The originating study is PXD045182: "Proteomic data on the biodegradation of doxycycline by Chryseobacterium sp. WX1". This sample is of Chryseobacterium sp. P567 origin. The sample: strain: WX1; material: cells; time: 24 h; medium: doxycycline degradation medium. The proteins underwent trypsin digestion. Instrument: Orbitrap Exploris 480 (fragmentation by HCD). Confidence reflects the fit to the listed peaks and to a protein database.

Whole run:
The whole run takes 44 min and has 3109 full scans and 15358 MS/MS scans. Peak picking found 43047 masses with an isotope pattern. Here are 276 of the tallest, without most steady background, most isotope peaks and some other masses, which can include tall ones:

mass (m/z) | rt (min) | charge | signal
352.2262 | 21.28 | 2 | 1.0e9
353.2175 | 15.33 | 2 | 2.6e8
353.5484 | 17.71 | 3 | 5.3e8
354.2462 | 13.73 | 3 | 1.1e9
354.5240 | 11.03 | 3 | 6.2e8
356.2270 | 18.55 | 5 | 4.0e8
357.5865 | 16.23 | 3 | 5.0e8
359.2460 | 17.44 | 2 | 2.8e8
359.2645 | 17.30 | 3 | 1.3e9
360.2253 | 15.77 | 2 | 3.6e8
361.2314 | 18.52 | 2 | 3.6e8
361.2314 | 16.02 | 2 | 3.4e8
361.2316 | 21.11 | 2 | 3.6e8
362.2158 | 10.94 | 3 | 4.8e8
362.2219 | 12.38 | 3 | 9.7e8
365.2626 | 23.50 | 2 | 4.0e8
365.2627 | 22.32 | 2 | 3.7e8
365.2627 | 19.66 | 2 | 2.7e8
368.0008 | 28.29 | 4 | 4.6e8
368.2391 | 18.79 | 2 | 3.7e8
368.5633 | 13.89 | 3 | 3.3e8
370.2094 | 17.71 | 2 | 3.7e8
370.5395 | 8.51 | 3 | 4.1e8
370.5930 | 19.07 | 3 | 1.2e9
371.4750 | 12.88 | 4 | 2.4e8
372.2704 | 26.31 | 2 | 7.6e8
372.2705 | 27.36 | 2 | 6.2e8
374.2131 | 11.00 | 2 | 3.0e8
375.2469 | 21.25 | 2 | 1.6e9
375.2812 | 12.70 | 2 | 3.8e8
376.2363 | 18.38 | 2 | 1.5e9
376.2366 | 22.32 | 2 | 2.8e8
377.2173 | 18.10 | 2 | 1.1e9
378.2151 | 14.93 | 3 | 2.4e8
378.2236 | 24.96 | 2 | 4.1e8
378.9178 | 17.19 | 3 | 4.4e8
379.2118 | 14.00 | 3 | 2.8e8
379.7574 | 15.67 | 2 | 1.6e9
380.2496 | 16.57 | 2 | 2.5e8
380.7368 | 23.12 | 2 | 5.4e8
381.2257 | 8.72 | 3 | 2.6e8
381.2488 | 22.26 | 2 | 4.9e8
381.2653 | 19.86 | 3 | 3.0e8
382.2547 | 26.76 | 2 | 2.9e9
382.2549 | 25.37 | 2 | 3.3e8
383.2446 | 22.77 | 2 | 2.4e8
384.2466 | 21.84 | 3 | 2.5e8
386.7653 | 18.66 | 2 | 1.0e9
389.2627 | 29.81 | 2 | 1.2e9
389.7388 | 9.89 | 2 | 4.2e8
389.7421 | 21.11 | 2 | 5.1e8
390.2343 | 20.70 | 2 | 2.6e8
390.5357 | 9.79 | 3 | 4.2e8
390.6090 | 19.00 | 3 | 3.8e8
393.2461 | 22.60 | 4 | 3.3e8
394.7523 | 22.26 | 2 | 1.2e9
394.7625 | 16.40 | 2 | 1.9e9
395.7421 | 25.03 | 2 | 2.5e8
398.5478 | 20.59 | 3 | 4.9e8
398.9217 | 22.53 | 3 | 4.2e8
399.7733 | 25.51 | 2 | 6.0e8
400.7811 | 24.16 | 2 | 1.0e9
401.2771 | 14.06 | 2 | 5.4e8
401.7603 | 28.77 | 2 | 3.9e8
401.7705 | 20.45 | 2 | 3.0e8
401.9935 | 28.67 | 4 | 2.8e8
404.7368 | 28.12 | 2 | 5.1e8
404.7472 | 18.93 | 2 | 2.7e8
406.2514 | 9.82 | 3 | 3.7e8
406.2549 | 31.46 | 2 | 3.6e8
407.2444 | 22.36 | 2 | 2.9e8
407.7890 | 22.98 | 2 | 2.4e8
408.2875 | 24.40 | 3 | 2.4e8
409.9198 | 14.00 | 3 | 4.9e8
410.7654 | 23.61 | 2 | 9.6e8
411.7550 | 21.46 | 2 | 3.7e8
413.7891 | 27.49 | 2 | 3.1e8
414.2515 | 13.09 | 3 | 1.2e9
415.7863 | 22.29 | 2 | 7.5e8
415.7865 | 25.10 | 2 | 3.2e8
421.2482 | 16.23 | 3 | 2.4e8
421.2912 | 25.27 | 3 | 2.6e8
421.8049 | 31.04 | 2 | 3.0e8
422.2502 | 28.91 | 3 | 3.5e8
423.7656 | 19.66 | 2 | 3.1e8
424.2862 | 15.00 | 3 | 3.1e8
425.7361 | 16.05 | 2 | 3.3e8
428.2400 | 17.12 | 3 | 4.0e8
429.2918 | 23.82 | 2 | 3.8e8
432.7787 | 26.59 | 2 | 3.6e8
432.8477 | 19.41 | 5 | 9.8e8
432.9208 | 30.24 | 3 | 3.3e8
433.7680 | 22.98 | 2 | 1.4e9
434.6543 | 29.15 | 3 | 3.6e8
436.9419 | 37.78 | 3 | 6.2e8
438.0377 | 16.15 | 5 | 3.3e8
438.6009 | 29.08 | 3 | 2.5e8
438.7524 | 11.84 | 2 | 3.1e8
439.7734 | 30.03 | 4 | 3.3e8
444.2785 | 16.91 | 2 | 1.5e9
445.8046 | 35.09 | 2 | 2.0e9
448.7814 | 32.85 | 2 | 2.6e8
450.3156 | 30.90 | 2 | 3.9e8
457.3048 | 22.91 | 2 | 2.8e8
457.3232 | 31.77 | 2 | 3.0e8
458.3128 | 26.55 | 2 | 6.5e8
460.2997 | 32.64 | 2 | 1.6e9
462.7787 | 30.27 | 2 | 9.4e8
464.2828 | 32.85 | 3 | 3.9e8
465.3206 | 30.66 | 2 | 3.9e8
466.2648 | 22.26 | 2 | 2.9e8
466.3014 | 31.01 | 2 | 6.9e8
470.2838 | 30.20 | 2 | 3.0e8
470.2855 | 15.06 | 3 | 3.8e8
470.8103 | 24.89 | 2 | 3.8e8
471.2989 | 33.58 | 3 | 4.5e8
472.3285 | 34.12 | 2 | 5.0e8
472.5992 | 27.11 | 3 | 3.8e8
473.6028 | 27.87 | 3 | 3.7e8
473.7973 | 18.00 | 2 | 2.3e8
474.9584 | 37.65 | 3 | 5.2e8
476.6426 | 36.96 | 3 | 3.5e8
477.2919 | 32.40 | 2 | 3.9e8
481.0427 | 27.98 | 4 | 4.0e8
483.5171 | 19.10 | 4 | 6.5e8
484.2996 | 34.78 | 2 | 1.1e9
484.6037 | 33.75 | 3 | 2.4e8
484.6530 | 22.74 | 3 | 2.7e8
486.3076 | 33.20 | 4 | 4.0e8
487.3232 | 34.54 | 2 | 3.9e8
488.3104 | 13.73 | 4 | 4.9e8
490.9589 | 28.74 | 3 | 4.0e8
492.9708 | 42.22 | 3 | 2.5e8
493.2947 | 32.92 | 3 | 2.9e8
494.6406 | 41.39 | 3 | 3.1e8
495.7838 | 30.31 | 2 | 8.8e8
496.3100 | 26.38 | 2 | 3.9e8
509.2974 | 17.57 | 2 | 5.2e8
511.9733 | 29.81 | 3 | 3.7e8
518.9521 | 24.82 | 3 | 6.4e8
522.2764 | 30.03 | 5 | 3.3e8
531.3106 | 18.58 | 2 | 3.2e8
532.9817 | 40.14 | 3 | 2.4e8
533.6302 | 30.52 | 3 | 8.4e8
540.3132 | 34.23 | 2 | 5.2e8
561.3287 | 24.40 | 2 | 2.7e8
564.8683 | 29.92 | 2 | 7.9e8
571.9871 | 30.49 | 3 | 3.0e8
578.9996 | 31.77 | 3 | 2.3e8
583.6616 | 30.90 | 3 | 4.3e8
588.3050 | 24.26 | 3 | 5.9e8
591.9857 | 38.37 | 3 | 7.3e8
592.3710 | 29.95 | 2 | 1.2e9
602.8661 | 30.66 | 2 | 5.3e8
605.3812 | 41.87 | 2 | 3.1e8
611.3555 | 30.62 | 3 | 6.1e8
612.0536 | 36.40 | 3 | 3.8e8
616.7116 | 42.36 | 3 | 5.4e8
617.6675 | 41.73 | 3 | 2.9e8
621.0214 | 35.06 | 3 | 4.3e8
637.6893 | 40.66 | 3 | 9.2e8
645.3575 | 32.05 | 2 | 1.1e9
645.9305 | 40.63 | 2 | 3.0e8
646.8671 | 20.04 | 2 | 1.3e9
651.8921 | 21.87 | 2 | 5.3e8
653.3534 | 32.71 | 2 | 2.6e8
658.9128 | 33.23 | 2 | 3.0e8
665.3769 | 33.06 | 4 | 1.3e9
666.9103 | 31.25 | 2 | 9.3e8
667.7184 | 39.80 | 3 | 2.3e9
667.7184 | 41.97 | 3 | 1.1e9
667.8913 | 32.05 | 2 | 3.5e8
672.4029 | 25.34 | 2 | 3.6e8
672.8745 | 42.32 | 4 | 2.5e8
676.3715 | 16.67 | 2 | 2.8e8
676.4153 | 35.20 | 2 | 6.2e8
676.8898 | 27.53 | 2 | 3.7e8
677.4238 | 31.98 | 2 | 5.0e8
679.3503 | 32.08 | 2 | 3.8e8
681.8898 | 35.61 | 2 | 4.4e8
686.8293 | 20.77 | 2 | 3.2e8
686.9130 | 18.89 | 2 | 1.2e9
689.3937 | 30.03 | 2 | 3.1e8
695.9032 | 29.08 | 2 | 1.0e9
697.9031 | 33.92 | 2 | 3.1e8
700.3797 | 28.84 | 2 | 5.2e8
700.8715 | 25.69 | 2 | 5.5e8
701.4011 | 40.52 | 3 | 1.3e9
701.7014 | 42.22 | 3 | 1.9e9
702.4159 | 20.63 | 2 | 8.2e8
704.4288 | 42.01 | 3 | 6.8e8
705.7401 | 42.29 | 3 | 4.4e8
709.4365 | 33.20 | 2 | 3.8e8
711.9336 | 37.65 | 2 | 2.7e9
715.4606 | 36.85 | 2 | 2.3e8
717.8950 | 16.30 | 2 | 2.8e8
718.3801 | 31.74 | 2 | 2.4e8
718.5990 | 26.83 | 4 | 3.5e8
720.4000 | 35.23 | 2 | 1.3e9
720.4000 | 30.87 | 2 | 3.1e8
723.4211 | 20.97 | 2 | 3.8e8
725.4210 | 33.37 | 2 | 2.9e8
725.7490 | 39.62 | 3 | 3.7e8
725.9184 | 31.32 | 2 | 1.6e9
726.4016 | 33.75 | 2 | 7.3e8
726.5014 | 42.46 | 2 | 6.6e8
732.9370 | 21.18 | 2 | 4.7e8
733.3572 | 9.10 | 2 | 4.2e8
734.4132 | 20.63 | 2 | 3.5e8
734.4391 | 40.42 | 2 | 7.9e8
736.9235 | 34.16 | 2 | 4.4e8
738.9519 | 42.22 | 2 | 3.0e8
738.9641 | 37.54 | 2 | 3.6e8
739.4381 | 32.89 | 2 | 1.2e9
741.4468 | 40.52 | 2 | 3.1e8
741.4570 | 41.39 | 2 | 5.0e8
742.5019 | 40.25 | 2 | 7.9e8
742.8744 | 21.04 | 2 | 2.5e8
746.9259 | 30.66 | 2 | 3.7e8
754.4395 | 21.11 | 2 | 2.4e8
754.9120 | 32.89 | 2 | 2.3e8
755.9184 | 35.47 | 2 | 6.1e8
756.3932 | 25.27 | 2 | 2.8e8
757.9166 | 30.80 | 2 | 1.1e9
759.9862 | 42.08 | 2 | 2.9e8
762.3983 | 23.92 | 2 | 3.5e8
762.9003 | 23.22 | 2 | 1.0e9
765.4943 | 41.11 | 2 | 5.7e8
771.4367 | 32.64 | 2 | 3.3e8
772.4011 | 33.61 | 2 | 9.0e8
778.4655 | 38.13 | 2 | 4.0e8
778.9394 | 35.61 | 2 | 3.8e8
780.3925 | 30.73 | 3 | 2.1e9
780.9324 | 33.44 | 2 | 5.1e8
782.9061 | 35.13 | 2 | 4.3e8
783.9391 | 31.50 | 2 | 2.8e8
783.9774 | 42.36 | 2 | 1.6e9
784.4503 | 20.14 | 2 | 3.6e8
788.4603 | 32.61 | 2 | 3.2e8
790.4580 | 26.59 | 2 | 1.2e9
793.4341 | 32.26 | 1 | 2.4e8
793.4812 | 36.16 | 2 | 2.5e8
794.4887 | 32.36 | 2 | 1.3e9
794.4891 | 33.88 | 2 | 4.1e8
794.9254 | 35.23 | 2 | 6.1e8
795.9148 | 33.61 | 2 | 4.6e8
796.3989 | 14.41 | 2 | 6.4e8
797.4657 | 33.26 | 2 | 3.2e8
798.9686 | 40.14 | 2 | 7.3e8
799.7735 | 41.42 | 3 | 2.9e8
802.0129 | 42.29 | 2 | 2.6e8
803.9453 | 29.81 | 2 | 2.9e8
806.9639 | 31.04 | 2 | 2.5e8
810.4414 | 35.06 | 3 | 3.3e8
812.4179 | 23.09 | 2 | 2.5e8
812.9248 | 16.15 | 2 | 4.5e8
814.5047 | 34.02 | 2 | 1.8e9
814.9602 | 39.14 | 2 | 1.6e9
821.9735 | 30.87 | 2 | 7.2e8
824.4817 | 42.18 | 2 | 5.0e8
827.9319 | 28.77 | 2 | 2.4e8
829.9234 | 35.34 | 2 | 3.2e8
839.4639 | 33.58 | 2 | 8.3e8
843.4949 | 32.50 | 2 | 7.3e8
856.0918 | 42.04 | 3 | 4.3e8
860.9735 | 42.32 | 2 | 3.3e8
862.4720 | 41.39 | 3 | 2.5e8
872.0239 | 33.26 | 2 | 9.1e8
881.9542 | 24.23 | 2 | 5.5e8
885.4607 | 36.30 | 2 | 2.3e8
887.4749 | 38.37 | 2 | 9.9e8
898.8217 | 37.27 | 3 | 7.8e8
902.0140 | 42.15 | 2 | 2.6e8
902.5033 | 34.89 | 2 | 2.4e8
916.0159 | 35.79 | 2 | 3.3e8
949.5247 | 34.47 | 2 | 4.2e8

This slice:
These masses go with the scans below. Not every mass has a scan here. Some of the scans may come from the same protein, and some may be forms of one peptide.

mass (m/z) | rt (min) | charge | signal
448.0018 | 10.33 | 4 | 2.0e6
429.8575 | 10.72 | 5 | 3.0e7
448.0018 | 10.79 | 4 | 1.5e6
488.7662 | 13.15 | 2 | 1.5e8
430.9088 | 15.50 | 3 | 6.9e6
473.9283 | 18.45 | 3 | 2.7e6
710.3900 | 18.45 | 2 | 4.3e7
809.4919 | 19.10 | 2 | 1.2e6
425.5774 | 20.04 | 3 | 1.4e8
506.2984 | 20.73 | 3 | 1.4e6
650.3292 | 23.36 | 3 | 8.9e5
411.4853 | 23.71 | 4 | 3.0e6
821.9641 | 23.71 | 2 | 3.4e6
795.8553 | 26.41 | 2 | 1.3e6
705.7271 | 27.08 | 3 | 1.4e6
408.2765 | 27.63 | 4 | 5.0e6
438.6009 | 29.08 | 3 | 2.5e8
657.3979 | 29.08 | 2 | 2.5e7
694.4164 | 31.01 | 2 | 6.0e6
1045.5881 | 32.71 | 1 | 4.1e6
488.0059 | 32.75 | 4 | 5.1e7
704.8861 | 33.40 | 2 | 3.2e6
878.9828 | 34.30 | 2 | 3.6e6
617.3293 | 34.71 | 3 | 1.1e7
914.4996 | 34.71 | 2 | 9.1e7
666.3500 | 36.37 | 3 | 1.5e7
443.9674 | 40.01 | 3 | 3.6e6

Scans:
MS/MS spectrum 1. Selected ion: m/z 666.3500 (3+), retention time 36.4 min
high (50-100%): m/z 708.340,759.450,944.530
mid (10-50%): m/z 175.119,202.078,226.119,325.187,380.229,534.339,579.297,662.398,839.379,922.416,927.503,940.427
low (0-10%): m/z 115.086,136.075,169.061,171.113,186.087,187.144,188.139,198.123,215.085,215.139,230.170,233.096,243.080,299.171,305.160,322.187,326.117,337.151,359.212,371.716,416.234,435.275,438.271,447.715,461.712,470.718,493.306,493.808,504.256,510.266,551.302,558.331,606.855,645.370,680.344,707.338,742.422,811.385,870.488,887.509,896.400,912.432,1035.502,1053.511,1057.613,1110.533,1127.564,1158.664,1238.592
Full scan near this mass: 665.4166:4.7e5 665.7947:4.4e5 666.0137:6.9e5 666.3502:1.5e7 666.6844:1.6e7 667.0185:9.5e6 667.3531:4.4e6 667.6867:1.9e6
Putative peptide: [TMT6plex]-EGYEMTIGQPQVIFR (high, 99%)
Protein: Large ribosomal subunit assembly factor BipA (typA, A0A411DHI4, Chryseobacterium indologenes)
Labelled peaks:
175.119 y1 +R
322.187 y2 +F
435.275 y3 +I
534.339 y4 +V
662.398 y5 +Q
759.450 y6 +P
380.229 y6^2+
887.509 y7 +Q
944.530 y8 +G
1057.613 y9 +I
1158.664 y10 +T
359.212 b1 +[TMT6plex]-E
416.234 b2 +G
579.297 b3 +Y
708.340 b4 +E
839.379 b5 +M
940.427 b6 +T
1053.511 b7 +I
1110.533 b8 +G
1238.592 b9 +Q
305.160 y2-17
645.370 y5-17
742.422 y6-17
371.716 y6-17^2+
870.488 y7-17
927.503 y8-17
922.416 b6-18
1035.502 b7-18
551.302 a3
680.344 a4
811.385 a5
912.432 a6
171.113 internal IG
186.087 internal GQ
187.144 internal TI-28
198.123 internal QP-28
215.085 internal MT-18
215.139 internal TI
226.119 internal QP
233.096 internal MT
299.171 internal IGQ
325.187 internal PQV
438.271 internal PQVI
136.075 imm. Y
230.170 whole tag

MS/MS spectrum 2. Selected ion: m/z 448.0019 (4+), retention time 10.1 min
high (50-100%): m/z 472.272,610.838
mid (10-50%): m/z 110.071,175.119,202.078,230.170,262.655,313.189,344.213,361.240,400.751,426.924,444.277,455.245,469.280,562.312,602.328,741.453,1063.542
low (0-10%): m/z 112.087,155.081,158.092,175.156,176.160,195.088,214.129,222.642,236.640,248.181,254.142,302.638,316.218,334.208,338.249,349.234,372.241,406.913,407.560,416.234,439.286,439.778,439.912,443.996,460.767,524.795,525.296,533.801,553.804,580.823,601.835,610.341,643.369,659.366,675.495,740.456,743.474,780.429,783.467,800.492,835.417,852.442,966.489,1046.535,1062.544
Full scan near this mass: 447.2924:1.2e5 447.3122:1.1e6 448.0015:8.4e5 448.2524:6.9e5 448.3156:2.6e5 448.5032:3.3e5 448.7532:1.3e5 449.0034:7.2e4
Putative peptide: [TMT6plex]-NQPPGQ[Deamidated]HGPNK[TMT6plex]R (high, 99%)
Protein: Small ribosomal subunit protein uS4 (rpsD, A0A1Z3W7N0, Chryseobacterium indologenes)
Labelled peaks:
175.119 y1 +R
743.474 y4 +PNK[TMT6plex]
372.241 y4^2+
800.492 y5 +G
400.751 y5^2+
469.280 y6^2+ +H
313.189 y6^3+
533.801 y7^2+ +Q[Deamidated]
562.312 y8^2+ +G
610.838 y9^2+ +P
407.560 y9^3+
659.366 y10^2+ +P
439.912 y10^3+
344.213 b1 +[TMT6plex]-N
472.272 b2 +Q
852.442 b6
158.092 y1-17
783.467 y5-17
460.767 y6-17^2+
553.804 y8-17^2+
602.328 y9-17^2+
455.245 b2-17
835.417 b6-17
316.218 a1
444.277 a2
155.081 internal PG
195.088 internal HG
110.071 imm. H
112.087 imm. R-17
230.170 whole tag

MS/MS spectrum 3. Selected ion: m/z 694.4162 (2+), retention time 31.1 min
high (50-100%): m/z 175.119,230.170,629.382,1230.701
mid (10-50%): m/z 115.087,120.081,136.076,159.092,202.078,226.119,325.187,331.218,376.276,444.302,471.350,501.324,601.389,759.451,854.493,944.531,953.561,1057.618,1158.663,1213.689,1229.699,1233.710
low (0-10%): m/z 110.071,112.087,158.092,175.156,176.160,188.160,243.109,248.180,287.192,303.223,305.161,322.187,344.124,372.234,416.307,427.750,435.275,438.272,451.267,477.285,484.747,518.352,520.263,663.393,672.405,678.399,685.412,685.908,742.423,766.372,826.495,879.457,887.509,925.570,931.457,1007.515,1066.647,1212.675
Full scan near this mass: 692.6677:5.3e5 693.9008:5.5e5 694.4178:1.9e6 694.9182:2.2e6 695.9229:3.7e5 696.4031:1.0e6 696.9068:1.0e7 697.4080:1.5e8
Relative to scan 1, this peptide measures about 609.21 Da lighter. Shared peaks include scan 1's y1, y2, y3, y6, y7, y8 and y9. Shifted by that mass: that scan's b6 to 331.218 (b1 here), b7 to 444.302 (b2 here), b8 to 501.324 (b3 here), b9 to 629.382 (b4 here).
Putative peptide: [TMT6plex]-TIGQPQVIFR (high, 99%)
Protein: Large ribosomal subunit assembly factor BipA (typA, A0A411DHI4, Chryseobacterium indologenes)
Labelled peaks:
175.119 y1 +R
322.187 y2 +F
435.275 y3 +I
759.451 y6 +PQV
887.509 y7 +Q
944.531 y8 +G
1057.618 y9 +I
331.218 b1 +[TMT6plex]-T
444.302 b2 +I
501.324 b3 +G
629.382 b4 +Q
854.493 b6 +PQ
953.561 b7 +V
1066.647 b8 +I
158.092 y1-17
305.161 y2-17
742.423 y6-17
303.223 a1
416.307 a2
601.389 a4
826.495 a6
925.570 a7
685.412 precursor-18^2+
685.908 precursor-17^2+
226.119 internal QP
325.187 internal PQV
438.272 internal PQVI
112.087 imm. R-17
120.081 imm. F
230.170 whole tag

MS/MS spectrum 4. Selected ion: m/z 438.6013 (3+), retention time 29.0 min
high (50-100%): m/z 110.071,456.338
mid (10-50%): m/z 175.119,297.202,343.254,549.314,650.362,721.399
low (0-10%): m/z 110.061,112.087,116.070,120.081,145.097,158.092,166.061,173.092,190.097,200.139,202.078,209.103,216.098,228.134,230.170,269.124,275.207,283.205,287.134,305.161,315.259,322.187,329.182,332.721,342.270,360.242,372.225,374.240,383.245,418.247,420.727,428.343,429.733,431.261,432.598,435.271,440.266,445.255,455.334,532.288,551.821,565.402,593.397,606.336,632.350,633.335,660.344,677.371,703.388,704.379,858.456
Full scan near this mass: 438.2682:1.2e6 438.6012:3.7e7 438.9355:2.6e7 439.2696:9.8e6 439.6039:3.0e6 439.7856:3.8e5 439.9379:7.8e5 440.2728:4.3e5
Putative peptide: [TMT6plex]-IIHATNIFR (high, 99%)
Protein: Large ribosomal subunit assembly factor BipA (typA, A0A411DHI4, Chryseobacterium indologenes)
Labelled peaks:
175.119 y1 +R
322.187 y2 +F
435.271 y3 +I
549.314 y4 +N
650.362 y5 +T
721.399 y6 +A
858.456 y7 +H
429.733 y7^2+
343.254 b1 +[TMT6plex]-I
456.338 b2 +I
593.397 b3 +H
297.202 b3^2+
332.721 b4^2+ +A
383.245 b5^2+ +T
440.266 b6^2+ +N
158.092 y1-17
305.161 y2-17
418.247 y3-17
532.288 y4-17
632.350 y5-18
633.335 y5-17
703.388 y6-18
704.379 y6-17
420.727 y7-18^2+
374.240 b5-18^2+
431.261 b6-18^2+
315.259 a1
428.343 a2
565.402 a3
432.598 precursor-18^3+
145.097 internal AT-28
173.092 internal AT
200.139 internal NI-28
209.103 internal HA
216.098 internal TN
228.134 internal NI
269.124 internal ATN-18
287.134 internal ATN
329.182 internal TNI
110.071 imm. H
112.087 imm. R-17
120.081 imm. F
230.170 whole tag

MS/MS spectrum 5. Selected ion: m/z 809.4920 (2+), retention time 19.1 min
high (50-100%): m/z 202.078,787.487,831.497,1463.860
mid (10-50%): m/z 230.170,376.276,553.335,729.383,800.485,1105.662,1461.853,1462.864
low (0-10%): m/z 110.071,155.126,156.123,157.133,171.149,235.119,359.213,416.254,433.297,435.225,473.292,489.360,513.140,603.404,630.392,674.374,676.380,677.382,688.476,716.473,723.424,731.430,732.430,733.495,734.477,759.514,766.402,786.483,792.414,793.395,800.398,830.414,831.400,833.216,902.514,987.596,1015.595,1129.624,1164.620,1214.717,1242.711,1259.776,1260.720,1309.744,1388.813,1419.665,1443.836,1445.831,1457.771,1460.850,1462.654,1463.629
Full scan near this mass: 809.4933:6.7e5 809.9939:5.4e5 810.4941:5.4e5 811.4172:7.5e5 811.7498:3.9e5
Putative peptide: [TMT6plex]-EK[TMT6plex]DPSNLK[TMT6plex] (high, 98%)
Protein: Glyceraldehyde-3-phosphate dehydrogenase (gap, A0A411DKE2, Chryseobacterium indologenes)
Labelled peaks:
376.276 y1 +K[TMT6plex]
489.360 y2 +L
603.404 y3 +N
787.487 y5 +PS
902.514 y6 +D
1259.776 y7 +K[TMT6plex]
630.392 y7^2+
359.213 b1 +[TMT6plex]-E
716.473 b2 +K[TMT6plex]
831.497 b3 +D
1129.624 b6 +PSN
1242.711 b7 +L
688.476 a2
1214.717 a7
800.485 precursor-18^2+
230.170 whole tag

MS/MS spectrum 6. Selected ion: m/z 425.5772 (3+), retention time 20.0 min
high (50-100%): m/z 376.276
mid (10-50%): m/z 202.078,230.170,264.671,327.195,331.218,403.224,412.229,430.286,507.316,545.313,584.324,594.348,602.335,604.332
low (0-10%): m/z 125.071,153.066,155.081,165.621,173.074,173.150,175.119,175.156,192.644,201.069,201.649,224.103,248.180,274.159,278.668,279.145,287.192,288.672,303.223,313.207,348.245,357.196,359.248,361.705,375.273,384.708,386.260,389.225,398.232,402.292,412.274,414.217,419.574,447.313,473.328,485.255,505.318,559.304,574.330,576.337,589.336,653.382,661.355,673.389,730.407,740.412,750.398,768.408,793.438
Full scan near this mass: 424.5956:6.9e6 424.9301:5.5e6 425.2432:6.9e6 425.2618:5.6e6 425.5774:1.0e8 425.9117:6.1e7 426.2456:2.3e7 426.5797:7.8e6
Putative peptide: [TMT6plex]-TVDGPS[Dehydrated]MK[TMT6plex] (medium, 80%)
Protein: Glyceraldehyde-3-phosphate dehydrogenase (gap, A0A411DKE2, Chryseobacterium indologenes), if the peptide is right
Labelled peaks:
376.276 y1 +K[TMT6plex]
507.316 y2 +M
576.337 y3 +S[Dehydrated]
288.672 y3^2+
673.389 y4 +P
730.407 y5 +G
331.218 b1 +[TMT6plex]-T
430.286 b2 +V
545.313 b3 +D
602.335 b4 +G
768.408 b6 +PS[Dehydrated]
359.248 y1-17
357.196 y5-17^2+
414.217 y6-18^2+
412.274 b2-18
584.324 b4-18
750.398 b6-18
303.223 a1
402.292 a2
740.412 a6
419.574 precursor-18^3+
155.081 internal GP
173.074 internal S[Dehydrated]M-28
201.069 internal S[Dehydrated]M
224.103 internal GPS[Dehydrated]
230.170 whole tag

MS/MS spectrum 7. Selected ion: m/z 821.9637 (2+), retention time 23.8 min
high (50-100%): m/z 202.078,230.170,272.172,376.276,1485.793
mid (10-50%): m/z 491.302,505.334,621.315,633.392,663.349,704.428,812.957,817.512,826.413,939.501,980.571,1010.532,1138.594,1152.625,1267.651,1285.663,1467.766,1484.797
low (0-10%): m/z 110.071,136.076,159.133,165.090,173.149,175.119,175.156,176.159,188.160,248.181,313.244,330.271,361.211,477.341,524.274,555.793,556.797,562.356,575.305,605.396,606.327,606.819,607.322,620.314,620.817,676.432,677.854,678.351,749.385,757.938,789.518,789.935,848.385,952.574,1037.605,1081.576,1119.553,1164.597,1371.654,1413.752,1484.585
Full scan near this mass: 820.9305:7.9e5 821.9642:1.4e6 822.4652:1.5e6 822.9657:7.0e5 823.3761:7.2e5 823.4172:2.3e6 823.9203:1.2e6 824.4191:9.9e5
Putative peptide: K[TMT6plex]FGAAIYGDDK[TMT6plex] (fairly high, 95%)
Protein: Small ribosomal subunit protein uS4 (rpsD, A0A1Z3W7N0, Chryseobacterium indologenes)
Labelled peaks:
376.276 y1 +K[TMT6plex]
491.302 y2 +D
606.327 y3 +D
663.349 y4 +G
826.413 y5 +Y
939.501 y6 +I
1010.532 y7 +A
1081.576 y8 +A
1138.594 y9 +G
1285.663 y10 +F
505.334 b2 +K[TMT6plex]F
562.356 b3 +G
633.392 b4 +A
704.428 b5 +A
817.512 b6 +I
980.571 b7 +Y
1037.605 b8 +G
1152.625 b9 +D
1267.651 b10 +D
330.271 a1
477.341 a2
605.396 a4
676.432 a5
789.518 a6
812.957 precursor-18^2+
136.076 imm. Y
230.170 whole tag

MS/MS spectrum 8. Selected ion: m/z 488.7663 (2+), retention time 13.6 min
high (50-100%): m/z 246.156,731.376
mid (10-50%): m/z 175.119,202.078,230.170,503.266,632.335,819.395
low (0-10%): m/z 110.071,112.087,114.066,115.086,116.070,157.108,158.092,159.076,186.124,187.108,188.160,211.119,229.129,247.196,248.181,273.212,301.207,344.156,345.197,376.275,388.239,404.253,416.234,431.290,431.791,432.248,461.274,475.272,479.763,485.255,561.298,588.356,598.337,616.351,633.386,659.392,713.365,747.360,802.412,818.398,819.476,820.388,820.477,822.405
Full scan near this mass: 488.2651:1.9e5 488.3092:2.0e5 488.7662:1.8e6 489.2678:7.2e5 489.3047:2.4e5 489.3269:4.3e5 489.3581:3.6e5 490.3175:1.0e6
Putative peptide: [TMT6plex]-DASLDAR (fairly high, 85%)
Protein: Signal peptidase I (lepB, A0A411DQV7, Chryseobacterium indologenes)
Labelled peaks:
175.119 y1 +R
246.156 y2 +A
561.298 y5 +SLD
632.335 y6 +A
345.197 b1 +[TMT6plex]-D
416.234 b2 +A
503.266 b3 +S
616.351 b4 +L
731.376 b5 +D
802.412 b6 +A
157.108 y1-18
158.092 y1-17
229.129 y2-17
344.156 y3-17
485.255 b3-18
598.337 b4-18
713.365 b5-18
388.239 a2
475.272 a3
588.356 a4
479.763 precursor-18^2+
159.076 internal AS
112.087 imm. R-17
230.170 whole tag

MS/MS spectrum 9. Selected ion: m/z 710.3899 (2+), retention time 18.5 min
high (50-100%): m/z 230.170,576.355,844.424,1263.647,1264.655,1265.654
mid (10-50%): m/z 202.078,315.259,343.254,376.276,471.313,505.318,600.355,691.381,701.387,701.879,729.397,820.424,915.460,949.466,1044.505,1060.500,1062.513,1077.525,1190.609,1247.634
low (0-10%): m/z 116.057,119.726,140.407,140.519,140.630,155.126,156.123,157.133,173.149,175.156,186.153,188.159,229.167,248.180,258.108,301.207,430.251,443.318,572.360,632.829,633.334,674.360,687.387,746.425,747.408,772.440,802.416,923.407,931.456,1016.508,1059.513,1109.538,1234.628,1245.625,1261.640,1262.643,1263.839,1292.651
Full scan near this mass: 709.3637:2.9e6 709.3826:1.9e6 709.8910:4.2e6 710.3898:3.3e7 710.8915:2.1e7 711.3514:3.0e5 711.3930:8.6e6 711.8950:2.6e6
Putative peptide: [TMT6plex]-LQEEDAEK[TMT6plex] (high, 99%)
Protein: MBL fold metallo-hydrolase (EU348_21865, A0A411DTL2, Chryseobacterium indologenes)
Labelled peaks:
376.276 y1 +K[TMT6plex]
505.318 y2 +E
576.355 y3 +A
691.381 y4 +D
820.424 y5 +E
949.466 y6 +E
1077.525 y7 +Q
343.254 b1 +[TMT6plex]-L
471.313 b2 +Q
600.355 b3 +E
729.397 b4 +E
844.424 b5 +D
915.460 b6 +A
1044.505 b7 +E
674.360 y4-17
802.416 y5-18
931.456 y6-18
1059.513 y7-18
1060.500 y7-17
315.259 a1
443.318 a2
572.360 a3
1016.508 a7
701.387 precursor-18^2+
701.879 precursor-17^2+
258.108 internal QE
230.170 whole tag

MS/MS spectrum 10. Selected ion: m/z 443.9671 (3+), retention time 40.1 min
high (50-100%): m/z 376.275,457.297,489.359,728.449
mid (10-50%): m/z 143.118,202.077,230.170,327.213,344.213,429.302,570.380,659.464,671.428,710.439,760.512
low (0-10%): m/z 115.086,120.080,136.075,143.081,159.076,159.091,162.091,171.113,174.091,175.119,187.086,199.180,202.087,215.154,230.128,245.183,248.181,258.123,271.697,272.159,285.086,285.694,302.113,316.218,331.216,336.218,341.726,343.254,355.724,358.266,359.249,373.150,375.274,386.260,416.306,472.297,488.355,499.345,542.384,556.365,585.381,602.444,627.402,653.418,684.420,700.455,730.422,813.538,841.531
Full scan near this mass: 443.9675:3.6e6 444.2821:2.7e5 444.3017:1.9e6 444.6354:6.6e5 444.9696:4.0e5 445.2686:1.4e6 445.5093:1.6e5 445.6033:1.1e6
Putative peptide: [TMT6plex]-NIITGLLK[TMT6plex] (low, 50%); [TMT6plex]-NIITGILK[TMT6plex] (low, 50%)
Protein: beta-N-acetylhexosaminidase (EG352_17800, A0AAD1DW46, Chryseobacterium indologenes)
Labelled peaks (top candidate):
376.275 y1 +K[TMT6plex]
489.359 y2 +L
245.183 y2^2+
602.444 y3 +L
659.464 y4 +G
760.512 y5 +T
344.213 b1 +[TMT6plex]-N
457.297 b2 +I
570.380 b3 +I
671.428 b4 +T
728.449 b5 +G
841.531 b6 +L
358.266 y1-18
359.249 y1-17
653.418 b4-18
710.439 b5-18
316.218 a1
429.302 a2
542.384 a3
700.455 a5
813.538 a6
143.118 internal GL-28
159.076 internal TG
171.113 internal GL
272.159 internal ITG
230.170 whole tag

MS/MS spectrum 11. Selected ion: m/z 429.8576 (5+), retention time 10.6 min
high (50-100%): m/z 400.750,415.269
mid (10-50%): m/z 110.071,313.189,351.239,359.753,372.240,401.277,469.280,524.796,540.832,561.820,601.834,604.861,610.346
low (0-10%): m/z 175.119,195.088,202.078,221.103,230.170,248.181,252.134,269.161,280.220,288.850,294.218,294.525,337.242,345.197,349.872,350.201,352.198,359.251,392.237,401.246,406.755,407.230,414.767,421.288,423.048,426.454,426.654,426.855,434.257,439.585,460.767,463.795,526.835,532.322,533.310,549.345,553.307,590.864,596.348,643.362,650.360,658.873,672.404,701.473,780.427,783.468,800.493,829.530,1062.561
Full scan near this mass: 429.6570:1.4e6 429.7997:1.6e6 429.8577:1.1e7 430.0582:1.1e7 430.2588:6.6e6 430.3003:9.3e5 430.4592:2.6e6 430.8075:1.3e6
Against scan 2, the neutral mass is about 356.27 Da heavier. Shared peaks include that scan's y1, y4^2+, y5, y5^2+, y6^2+ and y6^3+.
Putative peptide: [TMT6plex]-K[TMT6plex]NQPPGQHGPNK[TMT6plex]R (high, 99%)
Protein: Small ribosomal subunit protein uS4 (rpsD, A0A1Z3W7N0, Chryseobacterium indologenes)
Labelled peaks:
175.119 y1 +R
372.240 y4^2+ +PNK[TMT6plex]
800.493 y5 +G
400.750 y5^2+
469.280 y6^2+ +H
313.189 y6^3+
533.310 y7^2+ +Q
561.820 y8^2+ +G
610.346 y9^2+ +P
407.230 y9^3+
658.873 y10^2+ +P
439.585 y10^3+
294.218 b1^2+ +[TMT6plex]-K[TMT6plex]
701.473 b2 +N
351.239 b2^2+
829.530 b3 +Q
415.269 b3^2+
463.795 b4^2+ +P
540.832 b6^2+ +PG
604.861 b7^2+ +Q
783.468 y5-17
392.237 y5-17^2+
460.767 y6-17^2+
524.796 y7-17^2+
553.307 y8-17^2+
601.834 y9-17^2+
650.360 y10-17^2+
406.755 b3-17^2+
532.322 b6-17^2+
596.348 b7-17^2+
426.454 precursor-17^5+
195.088 internal HG
252.134 internal PPG
110.071 imm. H
230.170 whole tag
426.654 precursor-17^5+ isotope
426.855 precursor-17^5+ 2nd isotope

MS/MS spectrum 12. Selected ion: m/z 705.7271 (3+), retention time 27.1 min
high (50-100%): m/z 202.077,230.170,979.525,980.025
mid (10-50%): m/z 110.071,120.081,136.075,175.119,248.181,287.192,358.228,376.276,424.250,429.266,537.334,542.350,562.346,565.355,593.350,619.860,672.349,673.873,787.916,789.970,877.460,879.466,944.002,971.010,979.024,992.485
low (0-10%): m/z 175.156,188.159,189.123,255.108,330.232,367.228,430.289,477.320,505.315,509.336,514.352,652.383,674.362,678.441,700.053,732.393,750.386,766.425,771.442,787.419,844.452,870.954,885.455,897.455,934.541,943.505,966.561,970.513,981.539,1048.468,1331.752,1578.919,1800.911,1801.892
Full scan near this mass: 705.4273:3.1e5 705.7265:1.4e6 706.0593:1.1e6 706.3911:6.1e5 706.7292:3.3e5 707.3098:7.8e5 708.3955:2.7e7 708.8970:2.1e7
Putative peptide: [TMT6plex]-GAAIYGDDK[TMT6plex]NFEK[TMT6plex] (high, 99%)
Protein: Small ribosomal subunit protein uS4 (rpsD, A0A1Z3W7N0, Chryseobacterium indologenes)
Labelled peaks:
376.276 y1 +K[TMT6plex]
505.315 y2 +E
652.383 y3 +F
766.425 y4 +N
562.346 y5^2+ +K[TMT6plex]
619.860 y6^2+ +D
787.419 y9^2+ +YGD
879.466 y11^2+ +AI
287.192 b1 +[TMT6plex]-G
358.228 b2 +A
429.266 b3 +A
542.350 b4 +I
877.460 b7 +YGD
992.485 b8 +D
732.393 b10^2+ +K[TMT6plex]N
870.954 y11-17^2+
330.232 a2
514.352 a4
700.053 precursor-17^3+
120.081 imm. F
136.075 imm. Y
230.170 whole tag
787.916 y9^2+ isotope

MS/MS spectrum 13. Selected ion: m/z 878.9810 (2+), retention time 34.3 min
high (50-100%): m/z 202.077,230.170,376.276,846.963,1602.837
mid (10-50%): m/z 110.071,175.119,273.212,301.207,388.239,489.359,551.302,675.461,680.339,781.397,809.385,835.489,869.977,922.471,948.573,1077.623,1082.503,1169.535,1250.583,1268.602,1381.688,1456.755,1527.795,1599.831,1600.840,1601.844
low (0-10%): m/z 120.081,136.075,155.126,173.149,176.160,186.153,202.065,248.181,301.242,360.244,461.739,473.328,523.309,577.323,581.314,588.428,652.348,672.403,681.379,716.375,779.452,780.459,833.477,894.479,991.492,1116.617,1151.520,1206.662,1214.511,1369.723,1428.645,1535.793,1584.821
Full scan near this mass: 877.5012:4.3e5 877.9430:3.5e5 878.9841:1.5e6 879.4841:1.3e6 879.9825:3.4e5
Putative peptide: [TMT6plex]-ASYEEIC[Carbamidomethyl]SVIK[TMT6plex] (high, 99%)
Protein: Glyceraldehyde-3-phosphate dehydrogenase (gap, A0A411DKE2, Chryseobacterium indologenes)
Labelled peaks:
376.276 y1 +K[TMT6plex]
489.359 y2 +I
588.428 y3 +V
675.461 y4 +S
835.489 y5 +C[Carbamidomethyl]
948.573 y6 +I
1077.623 y7 +E
1206.662 y8 +E
1369.723 y9 +Y
1456.755 y10 +S
301.207 b1 +[TMT6plex]-A
388.239 b2 +S
551.302 b3 +Y
680.339 b4 +E
809.385 b5 +E
922.471 b6 +I
1082.503 b7 +C[Carbamidomethyl]
1169.535 b8 +S
1268.602 b9 +V
1381.688 b10 +I
1151.520 b8-18
1250.583 b9-18
273.212 a1
360.244 a2
523.309 a3
652.348 a4
781.397 a5
894.479 a6
869.977 precursor-18^2+
136.075 imm. Y
230.170 whole tag

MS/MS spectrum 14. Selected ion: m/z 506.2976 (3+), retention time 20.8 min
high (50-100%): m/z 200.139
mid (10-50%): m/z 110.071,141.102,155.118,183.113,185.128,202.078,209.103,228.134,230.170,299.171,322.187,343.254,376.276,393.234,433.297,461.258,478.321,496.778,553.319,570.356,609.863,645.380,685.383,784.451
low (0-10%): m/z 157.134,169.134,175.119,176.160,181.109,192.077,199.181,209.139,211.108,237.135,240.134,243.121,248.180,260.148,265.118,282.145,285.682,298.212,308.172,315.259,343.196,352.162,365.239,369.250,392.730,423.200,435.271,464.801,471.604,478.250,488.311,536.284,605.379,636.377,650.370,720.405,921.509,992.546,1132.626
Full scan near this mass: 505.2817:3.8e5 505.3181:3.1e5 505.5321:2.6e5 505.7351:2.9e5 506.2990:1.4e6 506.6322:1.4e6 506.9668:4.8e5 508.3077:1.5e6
Putative peptide: NIAIIAHVDHGK[TMT6plex] (high, 99%)
Protein: Large ribosomal subunit assembly factor BipA (typA, A0A411DHI4, Chryseobacterium indologenes)
Labelled peaks:
376.276 y1 +K[TMT6plex]
433.297 y2 +G
570.356 y3 +H
285.682 y3^2+
685.383 y4 +D
343.196 y4^2+
784.451 y5 +V
392.730 y5^2+
921.509 y6 +H
461.258 y6^2+
992.546 y7 +A
496.778 y7^2+
553.319 y8^2+ +I
609.863 y9^2+ +I
645.380 y10^2+ +A
228.134 b2 +NI
299.171 b3 +A
636.377 y10-18^2+
211.108 b2-17
282.145 b3-17
200.139 a2
157.134 internal IA-28
181.109 internal AH-28
185.128 internal IA
209.103 internal AH
209.139 internal HV-28
237.135 internal HV
298.212 internal IAI
308.172 internal AHV
322.187 internal IAH
352.162 internal HVD
369.250 internal AIIA
423.200 internal AHVD
435.271 internal IIAH
110.071 imm. H
230.170 whole tag

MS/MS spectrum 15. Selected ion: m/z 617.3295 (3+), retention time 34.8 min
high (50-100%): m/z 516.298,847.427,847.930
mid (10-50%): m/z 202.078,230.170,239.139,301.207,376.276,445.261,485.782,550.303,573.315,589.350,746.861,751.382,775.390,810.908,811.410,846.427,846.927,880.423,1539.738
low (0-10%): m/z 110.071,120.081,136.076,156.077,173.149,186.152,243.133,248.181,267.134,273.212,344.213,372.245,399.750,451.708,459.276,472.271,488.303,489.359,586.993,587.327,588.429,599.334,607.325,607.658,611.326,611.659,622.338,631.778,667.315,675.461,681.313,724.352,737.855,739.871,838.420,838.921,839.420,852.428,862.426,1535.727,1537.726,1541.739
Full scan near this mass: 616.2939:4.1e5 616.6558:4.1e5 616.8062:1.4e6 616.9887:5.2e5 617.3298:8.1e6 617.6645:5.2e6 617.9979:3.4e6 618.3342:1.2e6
Putative peptide: no peptide assigned

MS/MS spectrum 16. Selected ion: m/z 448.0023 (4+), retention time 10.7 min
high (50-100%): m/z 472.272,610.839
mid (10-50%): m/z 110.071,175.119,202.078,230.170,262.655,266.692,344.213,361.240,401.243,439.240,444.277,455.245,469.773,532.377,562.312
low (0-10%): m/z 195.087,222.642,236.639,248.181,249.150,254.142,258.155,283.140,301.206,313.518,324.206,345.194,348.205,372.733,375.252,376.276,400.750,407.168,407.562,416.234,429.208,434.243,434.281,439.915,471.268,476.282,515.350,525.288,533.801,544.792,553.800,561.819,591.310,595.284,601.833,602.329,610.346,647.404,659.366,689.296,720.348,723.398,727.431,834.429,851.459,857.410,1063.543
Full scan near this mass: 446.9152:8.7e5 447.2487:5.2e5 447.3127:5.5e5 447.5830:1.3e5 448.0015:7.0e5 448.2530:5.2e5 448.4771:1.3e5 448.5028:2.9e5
Same precursor as scan 2. A modification may sit on another residue here, which would move the fragments between the two sites. Recurring here: scan 2's b2, y1, y7^2+, y8^2+, y9^2+, y9^3+, y10^2+ and y10^3+.
Putative peptide: [TMT6plex]-NQPPGQHGPN[Deamidated]K[TMT6plex]R (high, 99%)
Protein: Small ribosomal subunit protein uS4 (rpsD, A0A1Z3W7N0, Chryseobacterium indologenes)
Labelled peaks:
175.119 y1 +R
532.377 y2 +K[TMT6plex]
266.692 y2^2+
647.404 y3 +N[Deamidated]
324.206 y3^2+
372.733 y4^2+ +P
401.243 y5^2+ +G
469.773 y6^2+ +H
313.518 y6^3+
533.801 y7^2+ +Q
562.312 y8^2+ +G
610.839 y9^2+ +P
407.562 y9^3+
659.366 y10^2+ +P
439.915 y10^3+
344.213 b1 +[TMT6plex]-N
472.272 b2 +Q
723.398 b5 +PPG
851.459 b6 +Q
515.350 y2-17
727.431 y4-17
525.288 y7-17^2+
553.800 y8-17^2+
602.329 y9-17^2+
455.245 b2-17
834.429 b6-17
444.277 a2
195.087 internal HG
283.140 internal PGQ
407.168 internal HGPN[Deamidated]
110.071 imm. H
230.170 whole tag

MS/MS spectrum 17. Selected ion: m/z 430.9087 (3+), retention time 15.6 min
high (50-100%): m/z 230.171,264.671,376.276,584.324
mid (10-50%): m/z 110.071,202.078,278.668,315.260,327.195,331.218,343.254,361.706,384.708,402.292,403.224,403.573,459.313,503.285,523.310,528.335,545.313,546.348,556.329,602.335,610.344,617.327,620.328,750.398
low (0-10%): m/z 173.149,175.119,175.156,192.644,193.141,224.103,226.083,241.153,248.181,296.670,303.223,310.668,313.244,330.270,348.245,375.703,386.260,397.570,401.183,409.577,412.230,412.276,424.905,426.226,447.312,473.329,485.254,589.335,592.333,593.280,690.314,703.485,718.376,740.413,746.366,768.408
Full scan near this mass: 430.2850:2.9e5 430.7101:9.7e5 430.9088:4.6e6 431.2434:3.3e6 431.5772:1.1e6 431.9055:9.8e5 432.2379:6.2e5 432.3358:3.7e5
Putative peptide: [TMT6plex]-TVDGPS[Dehydrated]M[Oxidation]K[TMT6plex] (fairly high, 85%)
Protein: Glyceraldehyde-3-phosphate dehydrogenase (gap, A0A411DKE2, Chryseobacterium indologenes)
Labelled peaks:
376.276 y1 +K[TMT6plex]
523.310 y2 +M[Oxidation]
592.333 y3 +S[Dehydrated]
296.670 y3^2+
331.218 b1 +[TMT6plex]-T
545.313 b3 +VD
602.335 b4 +G
768.408 b6 +PS[Dehydrated]
459.313 y2-64
528.335 y3-64
264.671 y3-64^2+
412.276 b2-18
584.324 b4-18
750.398 b6-18
303.223 a1
402.292 a2
740.413 a6
409.577 precursor-64^3+
424.905 precursor-18^3+
224.103 internal GPS[Dehydrated]
230.171 whole tag

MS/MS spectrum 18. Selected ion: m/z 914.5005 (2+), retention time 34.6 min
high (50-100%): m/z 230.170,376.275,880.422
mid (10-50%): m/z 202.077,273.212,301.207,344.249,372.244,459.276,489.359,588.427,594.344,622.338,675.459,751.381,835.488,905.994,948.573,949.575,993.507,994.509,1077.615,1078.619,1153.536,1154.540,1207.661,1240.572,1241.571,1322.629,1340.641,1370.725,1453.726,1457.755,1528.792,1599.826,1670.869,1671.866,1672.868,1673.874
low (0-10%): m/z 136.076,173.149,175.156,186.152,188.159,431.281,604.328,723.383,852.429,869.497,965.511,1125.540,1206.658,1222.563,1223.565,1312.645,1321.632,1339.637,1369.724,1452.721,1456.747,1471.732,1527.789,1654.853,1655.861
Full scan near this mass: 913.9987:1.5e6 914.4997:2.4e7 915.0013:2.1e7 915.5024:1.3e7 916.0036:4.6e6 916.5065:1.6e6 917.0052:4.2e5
Relative to scan 13, this peptide measures about 71.04 Da heavier. The peaks in common include that scan's y3, y4, y5, y6, y7, y8, y9 and y10. Moved by the same mass: scan 13's b2 to 459.276 (b3 here), b3 to 622.338 (b4 here), b4 to 751.381 (b5 here), b5 to 880.422 (b6 here), b6 to 993.507 (b7 here).
Putative peptide: [TMT6plex]-AASYEEIC[Carbamidomethyl]SVIK[TMT6plex] (high, 99%)
Protein: Glyceraldehyde-3-phosphate dehydrogenase (gap, A0A411DKE2, Chryseobacterium indologenes)
Labelled peaks:
376.275 y1 +K[TMT6plex]
489.359 y2 +I
588.427 y3 +V
675.459 y4 +S
835.488 y5 +C[Carbamidomethyl]
948.573 y6 +I
1077.615 y7 +E
1206.658 y8 +E
1369.724 y9 +Y
1456.747 y10 +S
1527.789 y11 +A
301.207 b1 +[TMT6plex]-A
372.244 b2 +A
459.276 b3 +S
622.338 b4 +Y
751.381 b5 +E
880.422 b6 +E
993.507 b7 +I
1153.536 b8 +C[Carbamidomethyl]
1240.572 b9 +S
1339.637 b10 +V
1452.721 b11 +I
604.328 b4-18
1222.563 b9-18
1321.632 b10-18
273.212 a1
344.249 a2
431.281 a3
594.344 a4
723.383 a5
852.429 a6
965.511 a7
1125.540 a8
136.076 imm. Y
230.170 whole tag
949.575 y6 isotope
994.509 b7 isotope
1078.619 y7 isotope
1154.540 b8 isotope
1223.565 b9-18 isotope

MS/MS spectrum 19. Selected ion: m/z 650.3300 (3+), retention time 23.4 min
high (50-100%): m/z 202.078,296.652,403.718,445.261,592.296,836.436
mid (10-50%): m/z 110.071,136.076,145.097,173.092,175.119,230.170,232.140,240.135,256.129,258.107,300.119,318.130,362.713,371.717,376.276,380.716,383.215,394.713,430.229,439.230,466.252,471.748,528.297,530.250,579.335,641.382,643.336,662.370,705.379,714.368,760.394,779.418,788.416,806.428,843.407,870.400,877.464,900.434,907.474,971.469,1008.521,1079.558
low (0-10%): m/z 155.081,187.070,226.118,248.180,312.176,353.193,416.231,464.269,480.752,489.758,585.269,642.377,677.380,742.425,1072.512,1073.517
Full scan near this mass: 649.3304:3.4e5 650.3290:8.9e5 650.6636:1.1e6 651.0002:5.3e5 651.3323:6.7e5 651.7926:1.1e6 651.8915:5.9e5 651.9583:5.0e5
Putative peptide: [TMT6plex]-SQM[Oxidation]LTATAGEAIM[Oxidation]AHR (high, 99%)
Protein: Large ribosomal subunit assembly factor BipA (typA, A0A411DHI4, Chryseobacterium indologenes)
Labelled peaks:
175.119 y1 +R
312.176 y2 +H
383.215 y3 +A
530.250 y4 +M[Oxidation]
643.336 y5 +I
714.368 y6 +A
843.407 y7 +E
900.434 y8 +G
971.469 y9 +A
1072.512 y10 +T
445.261 b2 +[TMT6plex]-SQ
592.296 b3 +M[Oxidation]
705.379 b4 +L
806.428 b5 +T
877.464 b6 +A
466.252 y4-64
579.335 y5-64
779.418 y7-64
836.436 y8-64
907.474 y9-64
1008.521 y10-64
1079.558 y11-64
528.297 b3-64
641.382 b4-64
742.425 b5-64
788.416 b5-18
677.380 a4
258.107 internal AGE
110.071 imm. H
230.170 whole tag
1073.517 y10 isotope

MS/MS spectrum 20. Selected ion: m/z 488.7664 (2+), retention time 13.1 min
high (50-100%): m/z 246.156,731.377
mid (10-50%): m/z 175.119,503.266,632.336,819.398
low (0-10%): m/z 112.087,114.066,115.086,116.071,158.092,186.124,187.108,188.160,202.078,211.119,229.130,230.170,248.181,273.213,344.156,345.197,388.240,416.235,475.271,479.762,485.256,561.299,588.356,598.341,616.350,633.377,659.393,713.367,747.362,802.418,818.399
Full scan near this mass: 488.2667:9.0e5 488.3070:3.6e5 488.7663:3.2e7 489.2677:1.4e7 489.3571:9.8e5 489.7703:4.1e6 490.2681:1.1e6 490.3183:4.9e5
Same precursor as scan 8. The peaks in common include scan 8's b3, b4, b5, b6, y1, y2, y5 and y6.
Putative peptide: [TMT6plex]-DASLDAR (fairly high, 90%)
Protein: Signal peptidase I (lepB, A0A411DQV7, Chryseobacterium indologenes)
Labelled peaks:
175.119 y1 +R
246.156 y2 +A
561.299 y5 +SLD
632.336 y6 +A
345.197 b1 +[TMT6plex]-D
416.235 b2 +A
503.266 b3 +S
616.350 b4 +L
731.377 b5 +D
802.418 b6 +A
158.092 y1-17
229.130 y2-17
344.156 y3-17
485.256 b3-18
598.341 b4-18
713.367 b5-18
388.240 a2
475.271 a3
588.356 a4
479.762 precursor-18^2+
112.087 imm. R-17
230.170 whole tag

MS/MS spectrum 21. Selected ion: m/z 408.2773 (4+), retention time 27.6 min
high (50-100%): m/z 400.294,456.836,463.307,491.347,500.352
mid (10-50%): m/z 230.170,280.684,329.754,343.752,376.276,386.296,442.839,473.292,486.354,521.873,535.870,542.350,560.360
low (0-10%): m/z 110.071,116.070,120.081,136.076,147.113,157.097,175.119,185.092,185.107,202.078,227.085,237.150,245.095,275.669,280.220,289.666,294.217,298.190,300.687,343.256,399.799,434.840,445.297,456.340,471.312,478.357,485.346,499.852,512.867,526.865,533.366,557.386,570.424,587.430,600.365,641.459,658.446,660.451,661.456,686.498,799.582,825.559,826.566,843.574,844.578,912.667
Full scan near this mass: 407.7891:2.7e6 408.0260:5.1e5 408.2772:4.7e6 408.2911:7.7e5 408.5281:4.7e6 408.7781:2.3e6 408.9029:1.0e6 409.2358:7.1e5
Putative peptide: [TMT6plex]-K[TMT6plex]VILSAPSK[TMT6plex] (high, 99%)
Protein: Glyceraldehyde-3-phosphate dehydrogenase (gap, A0A411DKE2, Chryseobacterium indologenes)
Labelled peaks:
376.276 y1 +K[TMT6plex]
463.307 y2 +S
560.360 y3 +P
280.684 y3^2+
587.430 b1 +[TMT6plex]-K[TMT6plex]
294.217 b1^2+
686.498 b2 +V
343.752 b2^2+
799.582 b3 +I
400.294 b3^2+
912.667 b4 +L
456.836 b4^2+
500.352 b5^2+ +S
535.870 b6^2+ +A
445.297 y2-18
542.350 y3-18
491.347 b5-18^2+
526.865 b6-18^2+
157.097 internal PS-28
185.092 internal PS
230.170 whole tag

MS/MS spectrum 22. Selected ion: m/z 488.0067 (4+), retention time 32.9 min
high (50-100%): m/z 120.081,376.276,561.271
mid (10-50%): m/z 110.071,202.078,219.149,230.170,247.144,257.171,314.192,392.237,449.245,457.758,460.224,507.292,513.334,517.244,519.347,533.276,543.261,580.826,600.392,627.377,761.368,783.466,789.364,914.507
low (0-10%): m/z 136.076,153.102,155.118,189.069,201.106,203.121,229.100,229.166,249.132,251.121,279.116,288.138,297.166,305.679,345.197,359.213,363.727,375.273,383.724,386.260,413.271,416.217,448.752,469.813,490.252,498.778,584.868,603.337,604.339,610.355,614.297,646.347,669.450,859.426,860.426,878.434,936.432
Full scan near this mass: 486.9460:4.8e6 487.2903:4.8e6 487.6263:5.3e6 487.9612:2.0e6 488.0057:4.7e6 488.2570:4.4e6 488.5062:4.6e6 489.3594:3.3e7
Putative peptide: [TMT6plex]-DDTPMFVMGVNHK[TMT6plex] (high, 99%)
Protein: Glyceraldehyde-3-phosphate dehydrogenase (gap, A0A411DKE2, Chryseobacterium indologenes)
Labelled peaks:
376.276 y1 +K[TMT6plex]
513.334 y2 +H
257.171 y2^2+
627.377 y3 +N
314.192 y3^2+
363.727 y4^2+ +V
783.466 y5 +G
392.237 y5^2+
914.507 y6 +M
457.758 y6^2+
507.292 y7^2+ +V
580.826 y8^2+ +F
646.347 y9^2+ +M
345.197 b1 +[TMT6plex]-D
460.224 b2 +D
561.271 b3 +T
789.364 b5 +PM
936.432 b6 +F
610.355 y3-17
305.679 y3-17^2+
383.724 y5-17^2+
449.245 y6-17^2+
498.778 y7-17^2+
543.261 b3-18
533.276 a3
761.368 a5
189.069 internal MG
201.106 internal PM-28
219.149 internal FV-28
229.100 internal PM
247.144 internal FV
251.121 internal MF-28
279.116 internal MF
288.138 internal VMG
110.071 imm. H
120.081 imm. F
230.170 whole tag

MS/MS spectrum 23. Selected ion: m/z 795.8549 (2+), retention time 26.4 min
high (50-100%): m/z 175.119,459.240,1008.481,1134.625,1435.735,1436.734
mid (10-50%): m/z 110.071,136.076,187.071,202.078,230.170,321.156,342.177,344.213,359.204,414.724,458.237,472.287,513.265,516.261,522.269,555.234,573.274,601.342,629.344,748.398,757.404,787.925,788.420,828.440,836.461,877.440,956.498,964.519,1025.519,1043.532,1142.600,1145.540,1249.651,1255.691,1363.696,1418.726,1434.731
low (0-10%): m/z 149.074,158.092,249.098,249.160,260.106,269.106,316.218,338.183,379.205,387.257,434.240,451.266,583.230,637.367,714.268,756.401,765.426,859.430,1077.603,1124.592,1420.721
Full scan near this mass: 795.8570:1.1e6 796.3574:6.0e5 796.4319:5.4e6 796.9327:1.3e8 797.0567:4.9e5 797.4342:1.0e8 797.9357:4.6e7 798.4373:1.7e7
Putative peptide: GEMQHMEFEIPSR (high, 99%)
Protein: Large ribosomal subunit assembly factor BipA (typA, A0A411DHI4, Chryseobacterium indologenes)
Labelled peaks:
175.119 y1 +R
359.204 y3 +PS
472.287 y4 +I
748.398 y6 +FE
877.440 y7 +E
1008.481 y8 +M
1145.540 y9 +H
573.274 y9^2+
187.071 b2 +GE
583.230 b5 +MQH
714.268 b6 +M
158.092 y1-17
342.177 y3-17
859.430 y7-18
555.234 a5
110.071 imm. H

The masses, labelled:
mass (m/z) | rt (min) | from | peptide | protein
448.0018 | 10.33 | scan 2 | [TMT6plex]-NQPPGQ[Deamidated]HGPNK[TMT6plex]R | rpsD
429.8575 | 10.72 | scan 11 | [TMT6plex]-K[TMT6plex]NQPPGQHGPNK[TMT6plex]R | rpsD
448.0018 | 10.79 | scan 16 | [TMT6plex]-NQPPGQHGPN[Deamidated]K[TMT6plex]R | rpsD
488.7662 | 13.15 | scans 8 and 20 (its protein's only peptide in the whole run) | [TMT6plex]-DASLDAR | lepB (rests on one peptide)
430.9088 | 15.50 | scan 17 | [TMT6plex]-TVDGPS[Dehydrated]M[Oxidation]K[TMT6plex] | gap
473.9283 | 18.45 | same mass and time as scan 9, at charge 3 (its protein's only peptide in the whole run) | [TMT6plex]-LQEEDAEK[TMT6plex] | MBL fold metallo-hydrolase (A0A411DTL2) (rests on one peptide)
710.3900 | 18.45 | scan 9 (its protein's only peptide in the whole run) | [TMT6plex]-LQEEDAEK[TMT6plex] | MBL fold metallo-hydrolase (A0A411DTL2) (rests on one peptide)
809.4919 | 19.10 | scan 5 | [TMT6plex]-EK[TMT6plex]DPSNLK[TMT6plex] | gap
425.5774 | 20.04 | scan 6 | [TMT6plex]-TVDGPS[Dehydrated]MK[TMT6plex] (uncertain) | gap, if the peptide is right
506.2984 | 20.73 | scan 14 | NIAIIAHVDHGK[TMT6plex] | typA
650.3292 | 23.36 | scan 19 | [TMT6plex]-SQM[Oxidation]LTATAGEAIM[Oxidation]AHR | typA
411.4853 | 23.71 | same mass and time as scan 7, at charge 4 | K[TMT6plex]FGAAIYGDDK[TMT6plex] | rpsD
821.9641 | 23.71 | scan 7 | K[TMT6plex]FGAAIYGDDK[TMT6plex] | rpsD
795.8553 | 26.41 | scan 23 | GEMQHMEFEIPSR | typA
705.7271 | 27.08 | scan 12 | [TMT6plex]-GAAIYGDDK[TMT6plex]NFEK[TMT6plex] | rpsD
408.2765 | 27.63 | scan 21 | [TMT6plex]-K[TMT6plex]VILSAPSK[TMT6plex] | gap
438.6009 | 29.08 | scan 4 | [TMT6plex]-IIHATNIFR | typA
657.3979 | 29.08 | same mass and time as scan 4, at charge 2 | [TMT6plex]-IIHATNIFR | typA
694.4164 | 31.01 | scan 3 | [TMT6plex]-TIGQPQVIFR | typA
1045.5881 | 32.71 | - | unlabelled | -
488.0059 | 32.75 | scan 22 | [TMT6plex]-DDTPMFVMGVNHK[TMT6plex] | gap
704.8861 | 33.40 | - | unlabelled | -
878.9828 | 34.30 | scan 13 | [TMT6plex]-ASYEEIC[Carbamidomethyl]SVIK[TMT6plex] | gap
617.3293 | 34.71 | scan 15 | unlabelled | -
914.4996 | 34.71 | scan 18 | [TMT6plex]-AASYEEIC[Carbamidomethyl]SVIK[TMT6plex] | gap
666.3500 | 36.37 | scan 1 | [TMT6plex]-EGYEMTIGQPQVIFR | typA
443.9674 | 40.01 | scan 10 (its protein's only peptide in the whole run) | [TMT6plex]-NIITGLLK[TMT6plex] (I or L uncertain) | beta-N-acetylhexosaminidase (A0AAD1DW46) (rests on one peptide)

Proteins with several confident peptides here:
- Scans 1, 3, 4, 14, 19 and 23: 6 peptides of Large ribosomal subunit assembly factor BipA (typA, A0A411DHI4, Chryseobacterium indologenes). These scans cover residues 6-17, 24-32, 373-387, 430-442 and 449-464 of its 601 residues.
- Scans 2, 7, 11, 12 and 16: 4 peptides of Small ribosomal subunit protein uS4 (rpsD, A0A1Z3W7N0, Chryseobacterium indologenes). These scans cover residues 14-28 and 30-42 of its 202 residues.
- Scans 5, 13, 17, 18, 21 and 22: 6 peptides of Glyceraldehyde-3-phosphate dehydrogenase (gap, A0A411DKE2, Chryseobacterium indologenes). These scans cover residues 78-85, 117-138, 187-194 and 252-263 of its 334 residues. Scan 6 may belong here too.